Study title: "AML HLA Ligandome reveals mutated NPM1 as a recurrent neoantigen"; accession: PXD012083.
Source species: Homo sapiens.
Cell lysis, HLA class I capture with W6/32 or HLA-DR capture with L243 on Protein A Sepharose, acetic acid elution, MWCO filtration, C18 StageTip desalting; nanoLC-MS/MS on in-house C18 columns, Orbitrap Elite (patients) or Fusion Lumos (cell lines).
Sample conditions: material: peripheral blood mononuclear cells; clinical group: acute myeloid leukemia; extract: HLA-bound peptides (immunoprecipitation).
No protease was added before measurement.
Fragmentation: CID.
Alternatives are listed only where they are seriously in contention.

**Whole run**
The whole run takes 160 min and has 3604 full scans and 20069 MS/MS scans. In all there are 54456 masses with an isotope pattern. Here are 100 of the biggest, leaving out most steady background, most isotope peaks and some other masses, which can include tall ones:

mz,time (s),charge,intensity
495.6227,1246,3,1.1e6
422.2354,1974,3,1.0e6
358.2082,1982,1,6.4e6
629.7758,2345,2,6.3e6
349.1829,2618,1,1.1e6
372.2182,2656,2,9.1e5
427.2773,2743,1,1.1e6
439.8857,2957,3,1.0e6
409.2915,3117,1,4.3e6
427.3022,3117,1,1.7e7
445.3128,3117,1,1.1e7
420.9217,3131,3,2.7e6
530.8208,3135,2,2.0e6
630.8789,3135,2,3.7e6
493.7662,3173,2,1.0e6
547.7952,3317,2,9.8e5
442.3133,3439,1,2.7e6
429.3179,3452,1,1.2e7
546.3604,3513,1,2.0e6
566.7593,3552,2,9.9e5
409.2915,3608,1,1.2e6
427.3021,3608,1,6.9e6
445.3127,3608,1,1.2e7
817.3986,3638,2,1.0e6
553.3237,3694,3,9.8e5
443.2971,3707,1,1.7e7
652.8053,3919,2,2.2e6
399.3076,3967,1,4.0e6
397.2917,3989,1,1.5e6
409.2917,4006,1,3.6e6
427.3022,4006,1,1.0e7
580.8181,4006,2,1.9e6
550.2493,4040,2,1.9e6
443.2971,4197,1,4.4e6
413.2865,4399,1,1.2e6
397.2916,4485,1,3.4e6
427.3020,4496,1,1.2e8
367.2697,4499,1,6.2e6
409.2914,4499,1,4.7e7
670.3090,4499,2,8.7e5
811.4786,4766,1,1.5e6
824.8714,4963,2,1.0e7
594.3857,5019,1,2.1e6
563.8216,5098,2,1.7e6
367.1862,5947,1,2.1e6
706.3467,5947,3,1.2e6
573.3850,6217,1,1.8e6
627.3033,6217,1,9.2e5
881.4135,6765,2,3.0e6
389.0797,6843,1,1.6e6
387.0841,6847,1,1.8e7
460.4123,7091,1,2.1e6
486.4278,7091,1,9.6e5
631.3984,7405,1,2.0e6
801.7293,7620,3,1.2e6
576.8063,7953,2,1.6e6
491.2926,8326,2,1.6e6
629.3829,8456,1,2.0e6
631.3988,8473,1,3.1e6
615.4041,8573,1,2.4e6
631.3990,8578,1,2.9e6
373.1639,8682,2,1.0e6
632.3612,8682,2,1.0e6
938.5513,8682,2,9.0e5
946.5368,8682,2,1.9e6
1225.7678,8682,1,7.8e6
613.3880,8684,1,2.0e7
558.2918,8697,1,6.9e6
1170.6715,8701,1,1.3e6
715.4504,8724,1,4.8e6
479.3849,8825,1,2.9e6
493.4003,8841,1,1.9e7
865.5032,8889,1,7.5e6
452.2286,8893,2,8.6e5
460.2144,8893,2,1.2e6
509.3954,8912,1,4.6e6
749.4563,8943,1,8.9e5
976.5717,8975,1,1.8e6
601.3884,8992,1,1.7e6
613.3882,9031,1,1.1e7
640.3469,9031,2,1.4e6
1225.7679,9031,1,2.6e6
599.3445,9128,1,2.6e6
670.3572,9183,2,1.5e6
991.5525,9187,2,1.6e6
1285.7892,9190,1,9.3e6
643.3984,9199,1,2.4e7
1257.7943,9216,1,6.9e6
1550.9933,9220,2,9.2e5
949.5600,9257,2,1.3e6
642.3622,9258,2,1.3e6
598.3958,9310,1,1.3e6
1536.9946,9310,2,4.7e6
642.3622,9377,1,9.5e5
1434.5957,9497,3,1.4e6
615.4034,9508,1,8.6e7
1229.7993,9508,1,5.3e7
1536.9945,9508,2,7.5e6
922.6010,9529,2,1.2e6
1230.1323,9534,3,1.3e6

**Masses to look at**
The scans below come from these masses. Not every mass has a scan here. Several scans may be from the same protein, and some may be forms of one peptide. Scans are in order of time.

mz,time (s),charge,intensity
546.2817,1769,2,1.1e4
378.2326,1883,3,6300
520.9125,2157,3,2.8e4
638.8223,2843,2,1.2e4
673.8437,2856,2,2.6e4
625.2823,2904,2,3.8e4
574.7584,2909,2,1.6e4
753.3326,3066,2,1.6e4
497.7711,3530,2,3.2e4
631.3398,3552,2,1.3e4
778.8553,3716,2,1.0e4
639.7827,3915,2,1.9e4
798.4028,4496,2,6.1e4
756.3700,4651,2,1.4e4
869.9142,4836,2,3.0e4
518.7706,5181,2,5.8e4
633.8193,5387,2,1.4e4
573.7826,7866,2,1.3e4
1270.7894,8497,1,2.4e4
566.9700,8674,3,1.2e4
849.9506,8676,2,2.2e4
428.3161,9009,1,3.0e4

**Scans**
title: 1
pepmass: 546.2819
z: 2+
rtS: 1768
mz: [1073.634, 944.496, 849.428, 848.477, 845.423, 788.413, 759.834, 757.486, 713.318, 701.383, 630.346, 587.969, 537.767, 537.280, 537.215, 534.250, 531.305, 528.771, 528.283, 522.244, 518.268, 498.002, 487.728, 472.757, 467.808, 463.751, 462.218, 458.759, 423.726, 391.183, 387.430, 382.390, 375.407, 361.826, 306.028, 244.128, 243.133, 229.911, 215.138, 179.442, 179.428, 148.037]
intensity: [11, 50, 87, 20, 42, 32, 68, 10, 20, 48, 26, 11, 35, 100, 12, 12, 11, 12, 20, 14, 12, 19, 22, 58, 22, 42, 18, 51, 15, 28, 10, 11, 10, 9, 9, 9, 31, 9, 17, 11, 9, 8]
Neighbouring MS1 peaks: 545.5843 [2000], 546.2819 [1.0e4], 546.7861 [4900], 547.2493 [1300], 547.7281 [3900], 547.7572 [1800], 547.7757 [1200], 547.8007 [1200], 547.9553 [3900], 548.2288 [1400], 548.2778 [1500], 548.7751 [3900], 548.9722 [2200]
Possible peptides:
* LESKTAASGVE: 0.95
Protein: PDZ and LIM domain protein 1 (PDLIM1, O00151)
Fragment assignments:
391.183: y4
462.218: y5
849.428: y9
243.133: b2
630.346: b6
701.383: b7
788.413: b8
845.423: b9
944.496: b10
472.757: b10^2
463.751: b10-H2O^2
215.138: a2
537.280: parent-H2O^2
537.767: parent-NH3^2
244.128: int. TAA

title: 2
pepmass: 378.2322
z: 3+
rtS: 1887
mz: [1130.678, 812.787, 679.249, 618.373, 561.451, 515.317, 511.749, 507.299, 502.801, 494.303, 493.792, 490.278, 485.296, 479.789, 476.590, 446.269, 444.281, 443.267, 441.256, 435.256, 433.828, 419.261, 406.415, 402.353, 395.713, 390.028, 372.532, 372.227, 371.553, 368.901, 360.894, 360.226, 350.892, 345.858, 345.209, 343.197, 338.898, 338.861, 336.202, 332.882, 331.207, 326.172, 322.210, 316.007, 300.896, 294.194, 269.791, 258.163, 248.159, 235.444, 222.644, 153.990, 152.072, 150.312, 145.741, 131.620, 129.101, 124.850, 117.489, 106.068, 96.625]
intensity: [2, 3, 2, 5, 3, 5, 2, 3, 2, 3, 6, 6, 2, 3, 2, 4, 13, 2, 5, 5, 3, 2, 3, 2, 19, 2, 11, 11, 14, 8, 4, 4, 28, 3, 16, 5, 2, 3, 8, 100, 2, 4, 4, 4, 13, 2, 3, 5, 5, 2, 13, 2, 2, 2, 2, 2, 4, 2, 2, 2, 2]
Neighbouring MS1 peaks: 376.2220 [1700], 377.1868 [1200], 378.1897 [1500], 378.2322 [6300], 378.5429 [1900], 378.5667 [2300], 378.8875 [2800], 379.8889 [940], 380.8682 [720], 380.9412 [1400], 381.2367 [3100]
Possible peptides:
* FRSVKAPVTK: 0.99
Protein: PDZ and LIM domain protein 1 (PDLIM1, O00151)
Fragment assignments:
248.159: y2
444.281: y4
222.644: y4^2
515.317: y5
258.163: y5^2
322.210: y6^2
490.278: b4
618.373: b5
345.209: b6^2
443.267: b8^2
493.792: b9^2
129.101: y1-H2O
336.202: b6-H2O^2
372.227: parent-H2O^3

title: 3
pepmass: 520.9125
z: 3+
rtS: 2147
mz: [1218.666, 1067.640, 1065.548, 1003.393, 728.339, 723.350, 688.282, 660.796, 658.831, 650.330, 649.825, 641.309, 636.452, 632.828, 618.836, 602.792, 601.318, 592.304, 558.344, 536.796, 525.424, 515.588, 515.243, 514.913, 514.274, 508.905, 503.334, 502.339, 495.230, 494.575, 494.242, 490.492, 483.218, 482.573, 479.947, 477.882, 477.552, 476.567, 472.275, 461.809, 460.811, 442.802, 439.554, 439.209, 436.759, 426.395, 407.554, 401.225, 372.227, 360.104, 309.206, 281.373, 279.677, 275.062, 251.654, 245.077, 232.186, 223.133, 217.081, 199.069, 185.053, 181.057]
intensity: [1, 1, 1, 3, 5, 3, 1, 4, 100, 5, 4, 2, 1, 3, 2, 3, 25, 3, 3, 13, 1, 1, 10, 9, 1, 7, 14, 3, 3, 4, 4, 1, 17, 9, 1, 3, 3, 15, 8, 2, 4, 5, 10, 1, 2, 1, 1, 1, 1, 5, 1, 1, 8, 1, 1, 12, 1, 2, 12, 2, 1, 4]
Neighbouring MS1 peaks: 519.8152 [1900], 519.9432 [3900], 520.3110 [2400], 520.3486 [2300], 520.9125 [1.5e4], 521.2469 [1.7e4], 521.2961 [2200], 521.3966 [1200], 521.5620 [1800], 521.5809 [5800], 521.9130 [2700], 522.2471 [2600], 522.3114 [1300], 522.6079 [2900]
Possible peptides:
* DEDEEAAKDRRNI: 0.99
Protein: Glycogen [starch] synthase, muscle (GYS1, P13807)
Fragment assignments:
558.344: y4
279.677: y4^2
436.759: y7^2
472.275: y8^2
536.796: y9^2
601.318: y10^2
658.831: y11^2
439.554: y11^3
723.350: y12^2
482.573: y12^3
245.077: b2
360.104: b3
1003.393: b9
649.825: y11-H2O^2
217.081: a2
514.913: parent-H2O^3
515.243: parent-NH3^3
650.330: y11-H2O^2 iso1

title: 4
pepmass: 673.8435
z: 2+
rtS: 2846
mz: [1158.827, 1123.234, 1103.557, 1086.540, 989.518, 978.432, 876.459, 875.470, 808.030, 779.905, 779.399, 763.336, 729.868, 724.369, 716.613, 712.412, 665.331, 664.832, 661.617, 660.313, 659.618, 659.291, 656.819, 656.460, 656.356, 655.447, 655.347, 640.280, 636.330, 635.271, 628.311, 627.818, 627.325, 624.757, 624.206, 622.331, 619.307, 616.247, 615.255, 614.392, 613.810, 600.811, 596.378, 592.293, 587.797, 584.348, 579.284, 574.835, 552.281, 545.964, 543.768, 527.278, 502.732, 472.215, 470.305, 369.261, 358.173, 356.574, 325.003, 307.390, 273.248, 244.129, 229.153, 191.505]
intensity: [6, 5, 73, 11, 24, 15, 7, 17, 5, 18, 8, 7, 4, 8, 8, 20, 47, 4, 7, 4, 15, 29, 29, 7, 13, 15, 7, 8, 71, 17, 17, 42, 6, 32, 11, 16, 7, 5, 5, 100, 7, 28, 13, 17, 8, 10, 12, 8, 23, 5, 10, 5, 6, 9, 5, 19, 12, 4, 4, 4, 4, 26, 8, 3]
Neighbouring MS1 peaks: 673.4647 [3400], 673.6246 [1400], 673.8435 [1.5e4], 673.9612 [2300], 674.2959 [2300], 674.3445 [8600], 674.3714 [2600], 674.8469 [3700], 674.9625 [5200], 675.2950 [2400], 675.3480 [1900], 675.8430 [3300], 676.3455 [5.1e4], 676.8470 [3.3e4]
Possible peptides:
* RVITNQYNNPAG: 0.99
Protein: PDZ and LIM domain protein 1 (PDLIM1, O00151)
Fragment assignments:
244.129: y3
358.173: y4
472.215: y5
635.271: y6
763.336: y7
978.432: y9
369.261: b3
470.305: b4
584.348: b5
712.412: b6
875.470: b7
989.518: b8
1103.557: b9
552.281: b9^2
600.811: b10^2
636.330: b11^2
1086.540: b9-NH3
543.768: b9-NH3^2
592.293: b10-NH3^2
627.325: b11-H2O^2
627.818: b11-NH3^2
664.832: parent-H2O^2
665.331: parent-NH3^2

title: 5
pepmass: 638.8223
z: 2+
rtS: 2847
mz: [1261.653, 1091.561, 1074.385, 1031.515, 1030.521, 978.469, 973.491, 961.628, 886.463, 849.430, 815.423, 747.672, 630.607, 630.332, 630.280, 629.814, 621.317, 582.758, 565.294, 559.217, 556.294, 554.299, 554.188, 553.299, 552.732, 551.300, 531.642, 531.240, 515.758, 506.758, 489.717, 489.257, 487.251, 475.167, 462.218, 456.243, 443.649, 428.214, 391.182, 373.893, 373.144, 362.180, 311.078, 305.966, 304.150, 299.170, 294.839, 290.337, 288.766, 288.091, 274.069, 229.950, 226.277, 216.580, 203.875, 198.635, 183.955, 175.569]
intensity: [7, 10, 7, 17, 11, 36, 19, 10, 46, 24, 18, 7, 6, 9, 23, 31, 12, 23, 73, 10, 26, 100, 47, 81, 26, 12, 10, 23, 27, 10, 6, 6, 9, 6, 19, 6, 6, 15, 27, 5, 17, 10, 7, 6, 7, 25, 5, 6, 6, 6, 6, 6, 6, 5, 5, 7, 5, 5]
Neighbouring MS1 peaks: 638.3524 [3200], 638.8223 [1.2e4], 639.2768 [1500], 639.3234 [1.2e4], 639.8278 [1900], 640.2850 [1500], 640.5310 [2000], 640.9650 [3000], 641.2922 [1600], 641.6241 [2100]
Relative to scan 1, the neutral mass is about 185.08 Da heavier. Recurring here: that scan's y4, y5 and y9. Moved by the same mass: scan 1's b2 to 428.214 (b4 here), b6 to 815.423 (b8 here), b7 to 886.463 (b9 here), b8 to 973.491 (b10 here), b9 to 1030.521 (b11 here).
Possible peptides:
* NALESKTAASGVE: 0.99
Protein: PDZ and LIM domain protein 1 (PDLIM1, O00151)
Fragment assignments:
304.150: y3
391.182: y4
462.218: y5
849.430: y9
978.469: y10
1091.561: y11
299.170: b3
428.214: b4
815.423: b8
886.463: b9
973.491: b10
487.251: b10^2
1030.521: b11
515.758: b11^2
565.294: b12^2
506.758: b11-H2O^2
556.294: b12-H2O^2
629.814: parent-H2O^2

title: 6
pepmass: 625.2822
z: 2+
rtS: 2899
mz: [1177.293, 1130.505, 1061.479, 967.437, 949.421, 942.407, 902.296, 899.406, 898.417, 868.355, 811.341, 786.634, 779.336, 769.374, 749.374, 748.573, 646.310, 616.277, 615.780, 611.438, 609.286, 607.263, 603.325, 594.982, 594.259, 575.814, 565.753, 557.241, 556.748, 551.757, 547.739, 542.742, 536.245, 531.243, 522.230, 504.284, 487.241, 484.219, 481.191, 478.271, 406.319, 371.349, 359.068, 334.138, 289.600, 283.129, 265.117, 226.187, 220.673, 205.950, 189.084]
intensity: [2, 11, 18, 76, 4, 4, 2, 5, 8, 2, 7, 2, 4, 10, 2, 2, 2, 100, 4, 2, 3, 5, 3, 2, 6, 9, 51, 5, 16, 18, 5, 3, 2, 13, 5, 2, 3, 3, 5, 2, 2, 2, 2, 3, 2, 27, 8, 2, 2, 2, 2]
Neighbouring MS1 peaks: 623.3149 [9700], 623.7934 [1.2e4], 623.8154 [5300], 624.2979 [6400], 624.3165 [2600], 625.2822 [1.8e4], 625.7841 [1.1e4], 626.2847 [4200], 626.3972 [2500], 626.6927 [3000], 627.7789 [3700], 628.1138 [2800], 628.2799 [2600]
Possible peptides:
* TSYEKSDGVYT: 0.99
Protein: High affinity immunoglobulin epsilon receptor subunit gamma (FCER1G, P30273)
Fragment assignments:
283.129: y2
769.374: y7
898.417: y8
1061.479: y9
531.243: y9^2
189.084: b2
481.191: b4
609.286: b5
811.341: b7
868.355: b8
967.437: b9
484.219: b9^2
1130.505: b10
565.753: b10^2
265.117: y2-H2O
536.245: y5-H2O
522.230: y9-H2O^2
334.138: b3-H2O
949.421: b9-H2O
556.748: b10-H2O^2
557.241: b10-NH3^2
616.277: parent-H2O^2

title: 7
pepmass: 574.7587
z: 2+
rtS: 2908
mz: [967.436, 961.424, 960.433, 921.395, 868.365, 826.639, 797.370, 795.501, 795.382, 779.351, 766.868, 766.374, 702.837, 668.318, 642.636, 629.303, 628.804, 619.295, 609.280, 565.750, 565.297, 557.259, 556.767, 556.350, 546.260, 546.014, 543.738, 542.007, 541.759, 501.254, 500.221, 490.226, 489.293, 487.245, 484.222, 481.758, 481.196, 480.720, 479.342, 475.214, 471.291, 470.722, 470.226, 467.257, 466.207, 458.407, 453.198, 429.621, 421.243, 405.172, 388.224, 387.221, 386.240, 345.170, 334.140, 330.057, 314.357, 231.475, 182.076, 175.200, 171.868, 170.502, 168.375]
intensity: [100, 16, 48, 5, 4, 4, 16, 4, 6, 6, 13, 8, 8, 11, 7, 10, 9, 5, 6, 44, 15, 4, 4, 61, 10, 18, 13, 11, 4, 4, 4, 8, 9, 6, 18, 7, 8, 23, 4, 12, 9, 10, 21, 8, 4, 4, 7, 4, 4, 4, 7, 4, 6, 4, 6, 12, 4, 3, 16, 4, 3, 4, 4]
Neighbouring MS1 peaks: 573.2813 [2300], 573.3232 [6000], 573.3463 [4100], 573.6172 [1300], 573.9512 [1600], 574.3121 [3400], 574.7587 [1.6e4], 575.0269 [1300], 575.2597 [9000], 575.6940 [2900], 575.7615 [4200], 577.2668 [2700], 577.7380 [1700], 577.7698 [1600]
Compared with scan 6, the neutral mass is about 101.05 Da lighter. Recurring here: that scan's b4, b5, b8, b9 and b9^2. Moved by the same mass, divided by the ion's charge: that scan's y7 to 668.318 (y6 here), y8 to 797.370 (y7 here), y9 to 960.433 (y8 here), y9^2 to 480.720 (y8^2 here).
Possible peptides:
* TSYEKSDGVY: 0.99
Protein: High affinity immunoglobulin epsilon receptor subunit gamma (FCER1G, P30273)
Fragment assignments:
453.198: y4
668.318: y6
797.370: y7
960.433: y8
480.720: y8^2
481.196: b4
609.280: b5
868.365: b8
967.436: b9
484.222: b9^2
779.351: y7-H2O
334.140: b3-H2O
475.214: b9-H2O^2
565.750: parent-H2O^2

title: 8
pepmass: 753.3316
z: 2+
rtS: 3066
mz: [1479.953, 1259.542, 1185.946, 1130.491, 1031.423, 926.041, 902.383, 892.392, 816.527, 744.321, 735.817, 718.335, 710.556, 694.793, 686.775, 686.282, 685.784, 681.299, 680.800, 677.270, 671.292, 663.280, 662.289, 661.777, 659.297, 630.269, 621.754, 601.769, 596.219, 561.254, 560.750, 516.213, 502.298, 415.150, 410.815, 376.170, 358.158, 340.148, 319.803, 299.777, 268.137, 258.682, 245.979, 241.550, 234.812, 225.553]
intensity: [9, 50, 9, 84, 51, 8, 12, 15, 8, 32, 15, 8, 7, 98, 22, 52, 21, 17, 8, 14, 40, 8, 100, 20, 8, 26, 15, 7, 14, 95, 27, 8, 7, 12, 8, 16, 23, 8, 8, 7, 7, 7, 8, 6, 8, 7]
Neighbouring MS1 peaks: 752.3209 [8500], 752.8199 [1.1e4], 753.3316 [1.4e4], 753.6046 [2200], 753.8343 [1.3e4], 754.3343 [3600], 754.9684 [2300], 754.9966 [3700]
Possible peptides:
* ADTENKENEVEEV: 0.99
Protein: SERPINE1 mRNA-binding protein 1 (SERBP1, Q8NC51)
Fragment assignments:
376.170: y3
659.297: b6
902.383: b8
1031.423: b9
516.213: b9^2
1130.491: b10
1259.542: b11
630.269: b11^2
694.793: b12^2
358.158: y3-H2O
621.754: b11-NH3^2
685.784: b12-H2O^2
686.282: b12-NH3^2
744.321: parent-H2O^2

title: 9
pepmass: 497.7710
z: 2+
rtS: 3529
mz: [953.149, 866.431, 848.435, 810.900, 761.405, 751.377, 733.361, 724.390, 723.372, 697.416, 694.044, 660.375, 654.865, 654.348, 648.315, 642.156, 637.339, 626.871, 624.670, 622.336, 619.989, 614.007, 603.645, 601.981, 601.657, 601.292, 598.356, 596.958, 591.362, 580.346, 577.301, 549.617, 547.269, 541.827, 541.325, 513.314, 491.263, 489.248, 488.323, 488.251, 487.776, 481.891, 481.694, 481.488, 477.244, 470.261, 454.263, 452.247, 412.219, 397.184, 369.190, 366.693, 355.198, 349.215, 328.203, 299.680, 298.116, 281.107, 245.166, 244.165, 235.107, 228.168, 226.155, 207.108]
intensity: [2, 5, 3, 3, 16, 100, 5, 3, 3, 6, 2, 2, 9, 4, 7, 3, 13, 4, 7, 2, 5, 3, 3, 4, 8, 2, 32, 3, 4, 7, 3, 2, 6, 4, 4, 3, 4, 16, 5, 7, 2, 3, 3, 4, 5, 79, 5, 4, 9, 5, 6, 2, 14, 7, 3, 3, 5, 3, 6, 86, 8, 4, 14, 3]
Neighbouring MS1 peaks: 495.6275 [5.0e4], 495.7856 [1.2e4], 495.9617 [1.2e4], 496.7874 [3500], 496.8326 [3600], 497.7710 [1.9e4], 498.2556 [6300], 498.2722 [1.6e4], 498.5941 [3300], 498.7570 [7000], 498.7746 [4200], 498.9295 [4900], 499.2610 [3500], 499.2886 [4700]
Possible peptides:
* [-17.0265]-QWVKPEPK: 0.99
Protein: Ribosome biogenesis protein BRX1 homolog (BRIX1, Q8TDN6)
Fragment assignments:
244.165: y2
470.261: y4
598.356: y5
299.680: y5^2
697.416: y6
349.215: y6^2
298.116: b2
397.184: b3
622.336: b5
751.377: b6
848.435: b7
226.155: y2-H2O
355.198: y3-H2O
452.247: y4-H2O
580.346: y5-H2O
733.361: b6-H2O
369.190: a3
454.263: int. VKPE

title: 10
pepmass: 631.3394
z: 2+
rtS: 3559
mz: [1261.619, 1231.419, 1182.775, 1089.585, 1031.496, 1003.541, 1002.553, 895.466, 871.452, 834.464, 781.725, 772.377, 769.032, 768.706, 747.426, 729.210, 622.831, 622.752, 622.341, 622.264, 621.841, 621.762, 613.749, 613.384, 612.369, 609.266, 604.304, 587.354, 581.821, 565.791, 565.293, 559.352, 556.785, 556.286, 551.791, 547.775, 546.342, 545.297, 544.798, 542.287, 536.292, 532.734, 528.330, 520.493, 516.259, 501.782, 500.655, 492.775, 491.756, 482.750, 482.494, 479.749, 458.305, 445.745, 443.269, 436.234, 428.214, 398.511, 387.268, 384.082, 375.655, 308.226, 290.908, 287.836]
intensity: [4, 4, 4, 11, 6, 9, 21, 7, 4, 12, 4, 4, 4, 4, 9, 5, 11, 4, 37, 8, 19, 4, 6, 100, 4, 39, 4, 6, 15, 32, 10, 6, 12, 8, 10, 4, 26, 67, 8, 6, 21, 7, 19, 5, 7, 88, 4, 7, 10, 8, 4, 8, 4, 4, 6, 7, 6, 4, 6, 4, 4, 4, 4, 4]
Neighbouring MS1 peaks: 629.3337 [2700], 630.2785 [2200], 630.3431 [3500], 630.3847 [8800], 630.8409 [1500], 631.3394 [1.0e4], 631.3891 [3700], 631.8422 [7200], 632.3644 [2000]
Possible peptides:
* TASPASSTTARVI: 0.99
Protein: PDZ and LIM domain protein 1 (PDLIM1, O00151)
Fragment assignments:
387.268: y3
458.305: y4
559.352: y5
747.426: y7
834.464: y8
1002.553: y10
501.782: y10^2
1089.585: y11
545.297: y11^2
428.214: b5
1031.496: b11
516.259: b11^2
565.791: b12^2
492.775: y10-H2O^2
536.292: y11-H2O^2
556.785: b12-H2O^2
622.341: parent-H2O^2
622.831: parent-NH3^2

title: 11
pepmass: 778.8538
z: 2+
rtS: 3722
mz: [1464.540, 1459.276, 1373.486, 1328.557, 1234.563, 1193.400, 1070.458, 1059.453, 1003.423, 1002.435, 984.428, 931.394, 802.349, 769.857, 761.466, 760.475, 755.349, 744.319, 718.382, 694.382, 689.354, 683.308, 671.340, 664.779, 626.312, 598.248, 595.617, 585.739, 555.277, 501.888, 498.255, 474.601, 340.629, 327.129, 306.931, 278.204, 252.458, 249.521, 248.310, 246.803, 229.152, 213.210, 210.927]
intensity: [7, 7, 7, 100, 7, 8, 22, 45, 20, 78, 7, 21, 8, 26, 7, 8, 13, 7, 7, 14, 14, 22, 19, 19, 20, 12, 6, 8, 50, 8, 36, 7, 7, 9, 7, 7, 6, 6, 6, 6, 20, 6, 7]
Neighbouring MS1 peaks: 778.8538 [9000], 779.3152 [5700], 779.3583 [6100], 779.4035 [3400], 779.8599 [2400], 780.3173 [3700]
Possible peptides:
* ASEAKEGEEAGPGDPL: 0.90
Protein: Hsp90 co-chaperone Cdc37 (CDC37, Q16543)
Fragment assignments:
229.152: y2
498.255: y5
555.277: y6
626.312: y7
755.349: y8
1070.458: y11
802.349: b8
931.394: b9
1002.435: b10
1059.453: b11
1328.557: b14
664.779: b14^2
984.428: b10-H2O
769.857: parent-H2O^2
327.129: int. GPGD

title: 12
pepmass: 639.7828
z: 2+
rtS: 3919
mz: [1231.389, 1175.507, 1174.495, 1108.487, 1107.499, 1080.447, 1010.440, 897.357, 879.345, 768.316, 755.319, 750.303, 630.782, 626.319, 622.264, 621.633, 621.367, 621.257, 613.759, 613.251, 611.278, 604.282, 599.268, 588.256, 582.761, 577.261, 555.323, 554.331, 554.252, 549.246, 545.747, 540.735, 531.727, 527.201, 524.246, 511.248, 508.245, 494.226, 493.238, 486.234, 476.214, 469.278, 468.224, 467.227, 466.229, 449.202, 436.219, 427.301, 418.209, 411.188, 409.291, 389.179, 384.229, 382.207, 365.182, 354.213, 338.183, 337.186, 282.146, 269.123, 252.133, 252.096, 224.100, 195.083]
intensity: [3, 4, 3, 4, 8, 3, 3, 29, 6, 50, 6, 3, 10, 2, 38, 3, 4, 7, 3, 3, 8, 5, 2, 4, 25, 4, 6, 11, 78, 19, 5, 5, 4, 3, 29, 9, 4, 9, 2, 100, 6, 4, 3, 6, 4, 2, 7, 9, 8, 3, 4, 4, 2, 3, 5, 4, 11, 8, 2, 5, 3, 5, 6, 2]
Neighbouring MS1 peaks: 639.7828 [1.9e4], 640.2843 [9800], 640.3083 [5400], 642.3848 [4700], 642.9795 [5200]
Possible peptides:
* NGPLEEDGERY: 0.99
Protein: Glycogen [starch] synthase, muscle (GYS1, P13807)
Fragment assignments:
338.183: y2
467.227: y3
524.246: y4
768.316: y6
897.357: y7
1010.440: y8
1107.499: y9
554.252: y9^2
582.761: y10^2
269.123: b3
382.207: b4
511.248: b5
755.319: b7
549.246: b10^2
621.257: y5-H2O
750.303: y6-H2O
879.345: y7-H2O
252.096: b3-NH3
365.182: b4-NH3
493.238: b5-H2O
494.226: b5-NH3
1080.447: b10-NH3
540.735: b10-NH3^2
354.213: a4
630.782: parent-H2O^2

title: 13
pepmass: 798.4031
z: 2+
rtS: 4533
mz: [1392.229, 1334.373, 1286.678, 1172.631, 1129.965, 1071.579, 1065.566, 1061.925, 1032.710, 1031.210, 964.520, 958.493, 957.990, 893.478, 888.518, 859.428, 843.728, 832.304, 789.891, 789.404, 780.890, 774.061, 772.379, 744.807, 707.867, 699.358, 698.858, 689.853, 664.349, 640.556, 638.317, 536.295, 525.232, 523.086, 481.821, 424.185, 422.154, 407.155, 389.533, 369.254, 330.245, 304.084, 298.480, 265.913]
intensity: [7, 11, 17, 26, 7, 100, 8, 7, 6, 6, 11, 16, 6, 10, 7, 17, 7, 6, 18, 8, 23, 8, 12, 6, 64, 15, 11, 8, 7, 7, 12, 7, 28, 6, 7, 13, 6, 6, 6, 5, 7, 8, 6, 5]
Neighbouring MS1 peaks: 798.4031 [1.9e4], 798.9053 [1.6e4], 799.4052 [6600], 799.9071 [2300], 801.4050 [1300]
Possible peptides:
* SPASSTTARVITNQY: 0.99
Protein: PDZ and LIM domain protein 1 (PDLIM1, O00151)
Fragment assignments:
424.185: y3
525.232: y4
638.317: y5
893.478: y7
964.520: y8
1065.566: y9
859.428: b9
958.493: b10
1071.579: b11
536.295: b11^2
1172.631: b12
1286.678: b13
707.867: b14^2
407.155: y3-NH3
698.858: b14-H2O^2
699.358: b14-NH3^2
789.404: parent-H2O^2
789.891: parent-NH3^2

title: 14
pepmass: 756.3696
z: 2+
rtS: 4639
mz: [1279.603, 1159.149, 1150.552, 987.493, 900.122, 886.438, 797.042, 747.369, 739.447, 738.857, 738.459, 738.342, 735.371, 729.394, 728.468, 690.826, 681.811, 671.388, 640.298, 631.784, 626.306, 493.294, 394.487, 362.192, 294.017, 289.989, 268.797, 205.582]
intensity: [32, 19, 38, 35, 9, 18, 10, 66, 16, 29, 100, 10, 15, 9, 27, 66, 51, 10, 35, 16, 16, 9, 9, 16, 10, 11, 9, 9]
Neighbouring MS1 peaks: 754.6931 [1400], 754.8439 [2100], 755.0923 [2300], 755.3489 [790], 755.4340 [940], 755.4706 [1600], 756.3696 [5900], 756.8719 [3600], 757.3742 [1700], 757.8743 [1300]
Possible peptides:
* GLSTRNQETYETL: 0.90
Protein: High affinity immunoglobulin epsilon receptor subunit gamma (FCER1G, P30273)
Fragment assignments:
362.192: y3
626.306: y5
886.438: b8
987.493: b9
1150.552: b10
1279.603: b11
640.298: b11^2
690.826: b12^2
631.784: b11-NH3^2
681.811: b12-H2O^2
747.369: parent-H2O^2

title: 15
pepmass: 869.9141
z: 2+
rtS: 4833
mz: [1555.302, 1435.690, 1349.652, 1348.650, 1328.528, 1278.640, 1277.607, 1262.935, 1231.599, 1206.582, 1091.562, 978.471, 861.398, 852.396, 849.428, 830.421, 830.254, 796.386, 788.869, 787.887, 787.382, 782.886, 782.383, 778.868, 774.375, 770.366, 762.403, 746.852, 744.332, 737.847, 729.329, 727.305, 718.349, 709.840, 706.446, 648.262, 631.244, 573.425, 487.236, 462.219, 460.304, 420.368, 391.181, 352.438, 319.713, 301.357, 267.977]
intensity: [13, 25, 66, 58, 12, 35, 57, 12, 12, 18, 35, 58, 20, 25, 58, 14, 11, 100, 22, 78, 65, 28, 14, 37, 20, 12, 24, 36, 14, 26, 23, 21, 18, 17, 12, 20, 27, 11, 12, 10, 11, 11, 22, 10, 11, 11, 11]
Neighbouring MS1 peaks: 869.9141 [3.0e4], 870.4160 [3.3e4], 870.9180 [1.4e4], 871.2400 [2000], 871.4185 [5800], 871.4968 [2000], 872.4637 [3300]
Against scan 5, the neutral mass is about 462.18 Da heavier. Recurring here: scan 5's y4, y5, y9, y10 and y11. Moved by the same mass, divided by the ion's charge: that scan's b8 to 1277.607 (b12 here), b9 to 1348.650 (b13 here), b10 to 1435.690 (b14 here), b10^2 to 718.349 (b14^2 here), b11^2 to 746.852 (b15^2 here).
Possible peptides:
* SNFNNALESKTAASGVE: 0.99
Protein: PDZ and LIM domain protein 1 (PDLIM1, O00151)
Fragment assignments:
391.181: y4
462.219: y5
762.403: y8
849.428: y9
978.471: y10
1091.562: y11
1206.582: b11
1277.607: b12
1348.650: b13
1435.690: b14
718.349: b14^2
746.852: b15^2
796.386: b16^2
631.244: b6-NH3
744.332: b7-NH3
709.840: b14-NH3^2
737.847: b15-H2O^2
787.382: b16-H2O^2
861.398: parent-NH3^2
787.887: b16-H2O^2 iso1
1349.652: b13 iso1

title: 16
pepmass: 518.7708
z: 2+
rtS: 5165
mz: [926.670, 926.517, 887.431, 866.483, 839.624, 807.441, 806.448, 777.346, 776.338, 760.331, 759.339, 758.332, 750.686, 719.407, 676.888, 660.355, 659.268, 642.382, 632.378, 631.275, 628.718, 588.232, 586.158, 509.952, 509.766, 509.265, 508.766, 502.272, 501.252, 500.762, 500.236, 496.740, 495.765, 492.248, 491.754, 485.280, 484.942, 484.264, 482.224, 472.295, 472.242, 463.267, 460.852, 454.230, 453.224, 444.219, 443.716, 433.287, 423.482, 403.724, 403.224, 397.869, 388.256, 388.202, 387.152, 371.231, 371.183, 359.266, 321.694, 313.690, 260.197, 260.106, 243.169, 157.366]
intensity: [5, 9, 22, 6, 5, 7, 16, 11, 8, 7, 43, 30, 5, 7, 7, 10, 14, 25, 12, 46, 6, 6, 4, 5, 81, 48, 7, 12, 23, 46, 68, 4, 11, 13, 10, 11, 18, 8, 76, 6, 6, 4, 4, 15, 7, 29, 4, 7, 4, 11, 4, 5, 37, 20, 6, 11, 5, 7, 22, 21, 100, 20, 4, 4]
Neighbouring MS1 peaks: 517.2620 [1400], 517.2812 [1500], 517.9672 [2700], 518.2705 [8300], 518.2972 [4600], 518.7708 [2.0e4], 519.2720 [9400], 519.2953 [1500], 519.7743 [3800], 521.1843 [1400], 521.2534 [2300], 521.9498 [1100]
Possible peptides:
* ETSSIMQKL: 0.99
Protein: Centrosome-associated protein 350 (CEP350, Q5VT06)
Fragment assignments:
260.197: y2
388.256: y3
632.378: y5
719.407: y6
806.448: y7
403.724: y7^2
777.346: b7
453.224: b8^2
243.169: y2-NH3
371.231: y3-NH3
502.272: y4-NH3
387.152: b4-H2O
500.236: b5-H2O
631.275: b6-H2O
759.339: b7-H2O
887.431: b8-H2O
444.219: b8-H2O^2
509.766: parent-H2O^2
260.106: int. MQ
388.202: int. MQK

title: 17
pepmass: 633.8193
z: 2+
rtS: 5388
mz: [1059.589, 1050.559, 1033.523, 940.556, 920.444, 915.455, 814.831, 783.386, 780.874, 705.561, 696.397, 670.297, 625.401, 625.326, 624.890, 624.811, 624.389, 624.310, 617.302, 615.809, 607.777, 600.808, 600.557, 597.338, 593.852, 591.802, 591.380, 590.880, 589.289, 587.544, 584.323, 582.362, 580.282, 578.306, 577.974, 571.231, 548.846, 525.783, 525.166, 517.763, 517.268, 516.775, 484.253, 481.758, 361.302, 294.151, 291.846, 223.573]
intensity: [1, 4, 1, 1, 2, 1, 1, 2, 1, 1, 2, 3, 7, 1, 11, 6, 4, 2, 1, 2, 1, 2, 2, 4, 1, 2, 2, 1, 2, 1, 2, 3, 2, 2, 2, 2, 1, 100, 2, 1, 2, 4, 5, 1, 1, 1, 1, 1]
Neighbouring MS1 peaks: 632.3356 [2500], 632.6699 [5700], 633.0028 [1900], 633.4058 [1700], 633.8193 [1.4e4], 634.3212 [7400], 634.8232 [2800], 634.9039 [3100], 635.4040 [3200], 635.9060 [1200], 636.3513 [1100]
Possible peptides:
* SEPQEVLHIGSA: 0.99
Protein: PDZ and LIM domain protein 1 (PDLIM1, O00151)
Fragment assignments:
484.253: y5
597.338: y6
696.397: y7
1050.559: y10
525.783: y10^2
571.231: b5
670.297: b6
783.386: b7
920.444: b8
1033.523: b9
517.268: b9^2
589.289: b11^2
516.775: y10-H2O^2
580.282: b11-H2O^2
624.811: parent-H2O^2

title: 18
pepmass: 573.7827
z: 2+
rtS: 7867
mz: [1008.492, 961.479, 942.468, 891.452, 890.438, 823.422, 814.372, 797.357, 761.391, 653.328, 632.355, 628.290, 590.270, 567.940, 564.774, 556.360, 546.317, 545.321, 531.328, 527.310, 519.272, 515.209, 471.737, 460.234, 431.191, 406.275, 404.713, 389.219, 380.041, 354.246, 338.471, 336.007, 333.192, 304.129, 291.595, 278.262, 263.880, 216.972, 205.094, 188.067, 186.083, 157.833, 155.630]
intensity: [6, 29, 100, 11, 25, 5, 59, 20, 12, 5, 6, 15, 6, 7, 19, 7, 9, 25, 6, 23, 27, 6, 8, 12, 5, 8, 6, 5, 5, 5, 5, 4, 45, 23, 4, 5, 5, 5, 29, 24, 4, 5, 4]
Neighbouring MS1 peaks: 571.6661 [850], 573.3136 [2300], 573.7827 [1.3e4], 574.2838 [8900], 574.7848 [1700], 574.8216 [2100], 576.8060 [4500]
Possible peptides:
* NAAEELWKW: 0.99
Protein: Centrosome-associated protein 350 (CEP350, Q5VT06)
Fragment assignments:
205.094: y1
333.192: y2
519.272: y3
632.355: y4
761.391: y5
890.438: y6
961.479: y7
515.209: b5
628.290: b6
814.372: b7
942.468: b8
471.737: b8^2
564.774: parent-H2O^2

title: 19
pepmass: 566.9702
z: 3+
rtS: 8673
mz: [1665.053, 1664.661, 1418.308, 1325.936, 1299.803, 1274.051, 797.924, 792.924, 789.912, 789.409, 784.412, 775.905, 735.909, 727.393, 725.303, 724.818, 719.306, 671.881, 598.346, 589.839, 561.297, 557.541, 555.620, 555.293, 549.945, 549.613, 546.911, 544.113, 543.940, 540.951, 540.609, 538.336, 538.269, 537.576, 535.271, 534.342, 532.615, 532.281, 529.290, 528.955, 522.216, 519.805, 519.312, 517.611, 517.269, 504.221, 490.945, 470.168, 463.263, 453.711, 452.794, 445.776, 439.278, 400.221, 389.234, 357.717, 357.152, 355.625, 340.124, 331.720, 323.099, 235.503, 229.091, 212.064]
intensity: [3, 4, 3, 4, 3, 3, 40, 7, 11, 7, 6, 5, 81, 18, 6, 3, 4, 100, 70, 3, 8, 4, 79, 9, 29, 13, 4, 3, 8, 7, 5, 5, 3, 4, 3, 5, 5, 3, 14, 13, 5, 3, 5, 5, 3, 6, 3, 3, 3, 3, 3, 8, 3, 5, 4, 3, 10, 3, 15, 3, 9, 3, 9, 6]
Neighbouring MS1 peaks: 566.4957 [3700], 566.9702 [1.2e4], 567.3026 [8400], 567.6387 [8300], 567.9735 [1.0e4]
Possible peptides:
* NNQFASFIDKVRFL: 0.99
Protein: Keratin, type II cytoskeletal 1 (KRT1, P04264) (or a close relative), a common contaminant
Fragment assignments:
534.342: y4
331.720: y5^2
389.234: y6^2
445.776: y7^2
519.312: y8^2
598.346: y10^2
671.881: y11^2
735.909: y12^2
490.945: y12^3
792.924: y13^2
528.955: y13^3
229.091: b2
357.152: b3
504.221: b4
784.412: b13^2
589.839: y10-NH3^2
727.393: y12-NH3^2
212.064: b2-NH3
340.124: b3-NH3
561.297: parent-NH3^3
529.290: y13^3 iso1

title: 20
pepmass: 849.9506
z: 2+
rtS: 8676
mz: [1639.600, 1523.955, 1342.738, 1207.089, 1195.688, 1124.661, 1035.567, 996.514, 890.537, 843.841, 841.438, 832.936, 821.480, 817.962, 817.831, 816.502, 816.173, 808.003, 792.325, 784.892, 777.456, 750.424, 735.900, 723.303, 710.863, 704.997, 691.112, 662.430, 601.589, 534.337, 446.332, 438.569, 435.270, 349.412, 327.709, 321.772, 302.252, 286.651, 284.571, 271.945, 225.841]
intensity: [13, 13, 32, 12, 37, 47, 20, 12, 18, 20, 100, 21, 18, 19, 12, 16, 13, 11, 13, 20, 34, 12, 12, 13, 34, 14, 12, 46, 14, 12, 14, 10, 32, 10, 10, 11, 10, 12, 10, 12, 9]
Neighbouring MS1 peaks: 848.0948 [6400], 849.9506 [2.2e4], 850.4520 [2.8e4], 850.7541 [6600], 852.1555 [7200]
Possible peptides:
* NNQFASFIDKVRFL: 0.99
Protein: Keratin, type II cytoskeletal 1 (KRT1, P04264) (or a close relative), a common contaminant
Fragment assignments:
435.270: y3
534.337: y4
662.430: y5
777.456: y6
890.537: y7
1195.688: y10
1342.738: y11
735.900: y12^2
710.863: b12^2
792.325: b7-NH3
841.438: parent-NH3^2

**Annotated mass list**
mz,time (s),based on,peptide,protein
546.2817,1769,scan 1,LESKTAASGVE,PDLIM1
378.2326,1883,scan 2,FRSVKAPVTK,PDLIM1
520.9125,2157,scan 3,DEDEEAAKDRRNI,GYS1
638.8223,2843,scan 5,NALESKTAASGVE,PDLIM1
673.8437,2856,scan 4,RVITNQYNNPAG,PDLIM1
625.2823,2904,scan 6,TSYEKSDGVYT,FCER1G
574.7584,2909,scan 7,TSYEKSDGVY,FCER1G
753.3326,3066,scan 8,ADTENKENEVEEV,SERBP1
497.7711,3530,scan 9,[-17.0265]-QWVKPEPK,BRIX1
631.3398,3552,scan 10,TASPASSTTARVI,PDLIM1
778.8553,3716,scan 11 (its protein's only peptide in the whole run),ASEAKEGEEAGPGDPL,CDC37 (rests on one peptide)
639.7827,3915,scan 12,NGPLEEDGERY,GYS1
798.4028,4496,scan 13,SPASSTTARVITNQY,PDLIM1
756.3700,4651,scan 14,GLSTRNQETYETL,FCER1G
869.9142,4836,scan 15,SNFNNALESKTAASGVE,PDLIM1
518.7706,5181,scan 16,ETSSIMQKL,CEP350
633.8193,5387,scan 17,SEPQEVLHIGSA,PDLIM1
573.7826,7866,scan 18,NAAEELWKW,CEP350
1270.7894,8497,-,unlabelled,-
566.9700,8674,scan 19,NNQFASFIDKVRFL,"KRT1 (or a close relative), a contaminant"
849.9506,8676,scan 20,NNQFASFIDKVRFL,"KRT1 (or a close relative), a contaminant"
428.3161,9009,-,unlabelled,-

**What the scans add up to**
- Scans 1, 2, 4, 5, 10, 13, 15 and 17: 8 peptides of PDZ and LIM domain protein 1 (PDLIM1, O00151). These scans cover residues 108-119, 128-149, 157-173 and 237-246 of its 329 residues.
- Scans 3 and 12: 2 peptides of Glycogen [starch] synthase, muscle (GYS1, P13807). These scans cover residues 665-688 of its 737 residues.
- Scans 6, 7 and 14: 3 peptides of High affinity immunoglobulin epsilon receptor subunit gamma (FCER1G, P30273). These scans cover residues 56-79 of its 86 residues.
- Scans 16 and 18: 2 peptides of Centrosome-associated protein 350 (CEP350, Q5VT06). These scans cover residues 1838-1846 and 2929-2937 of its 3117 residues.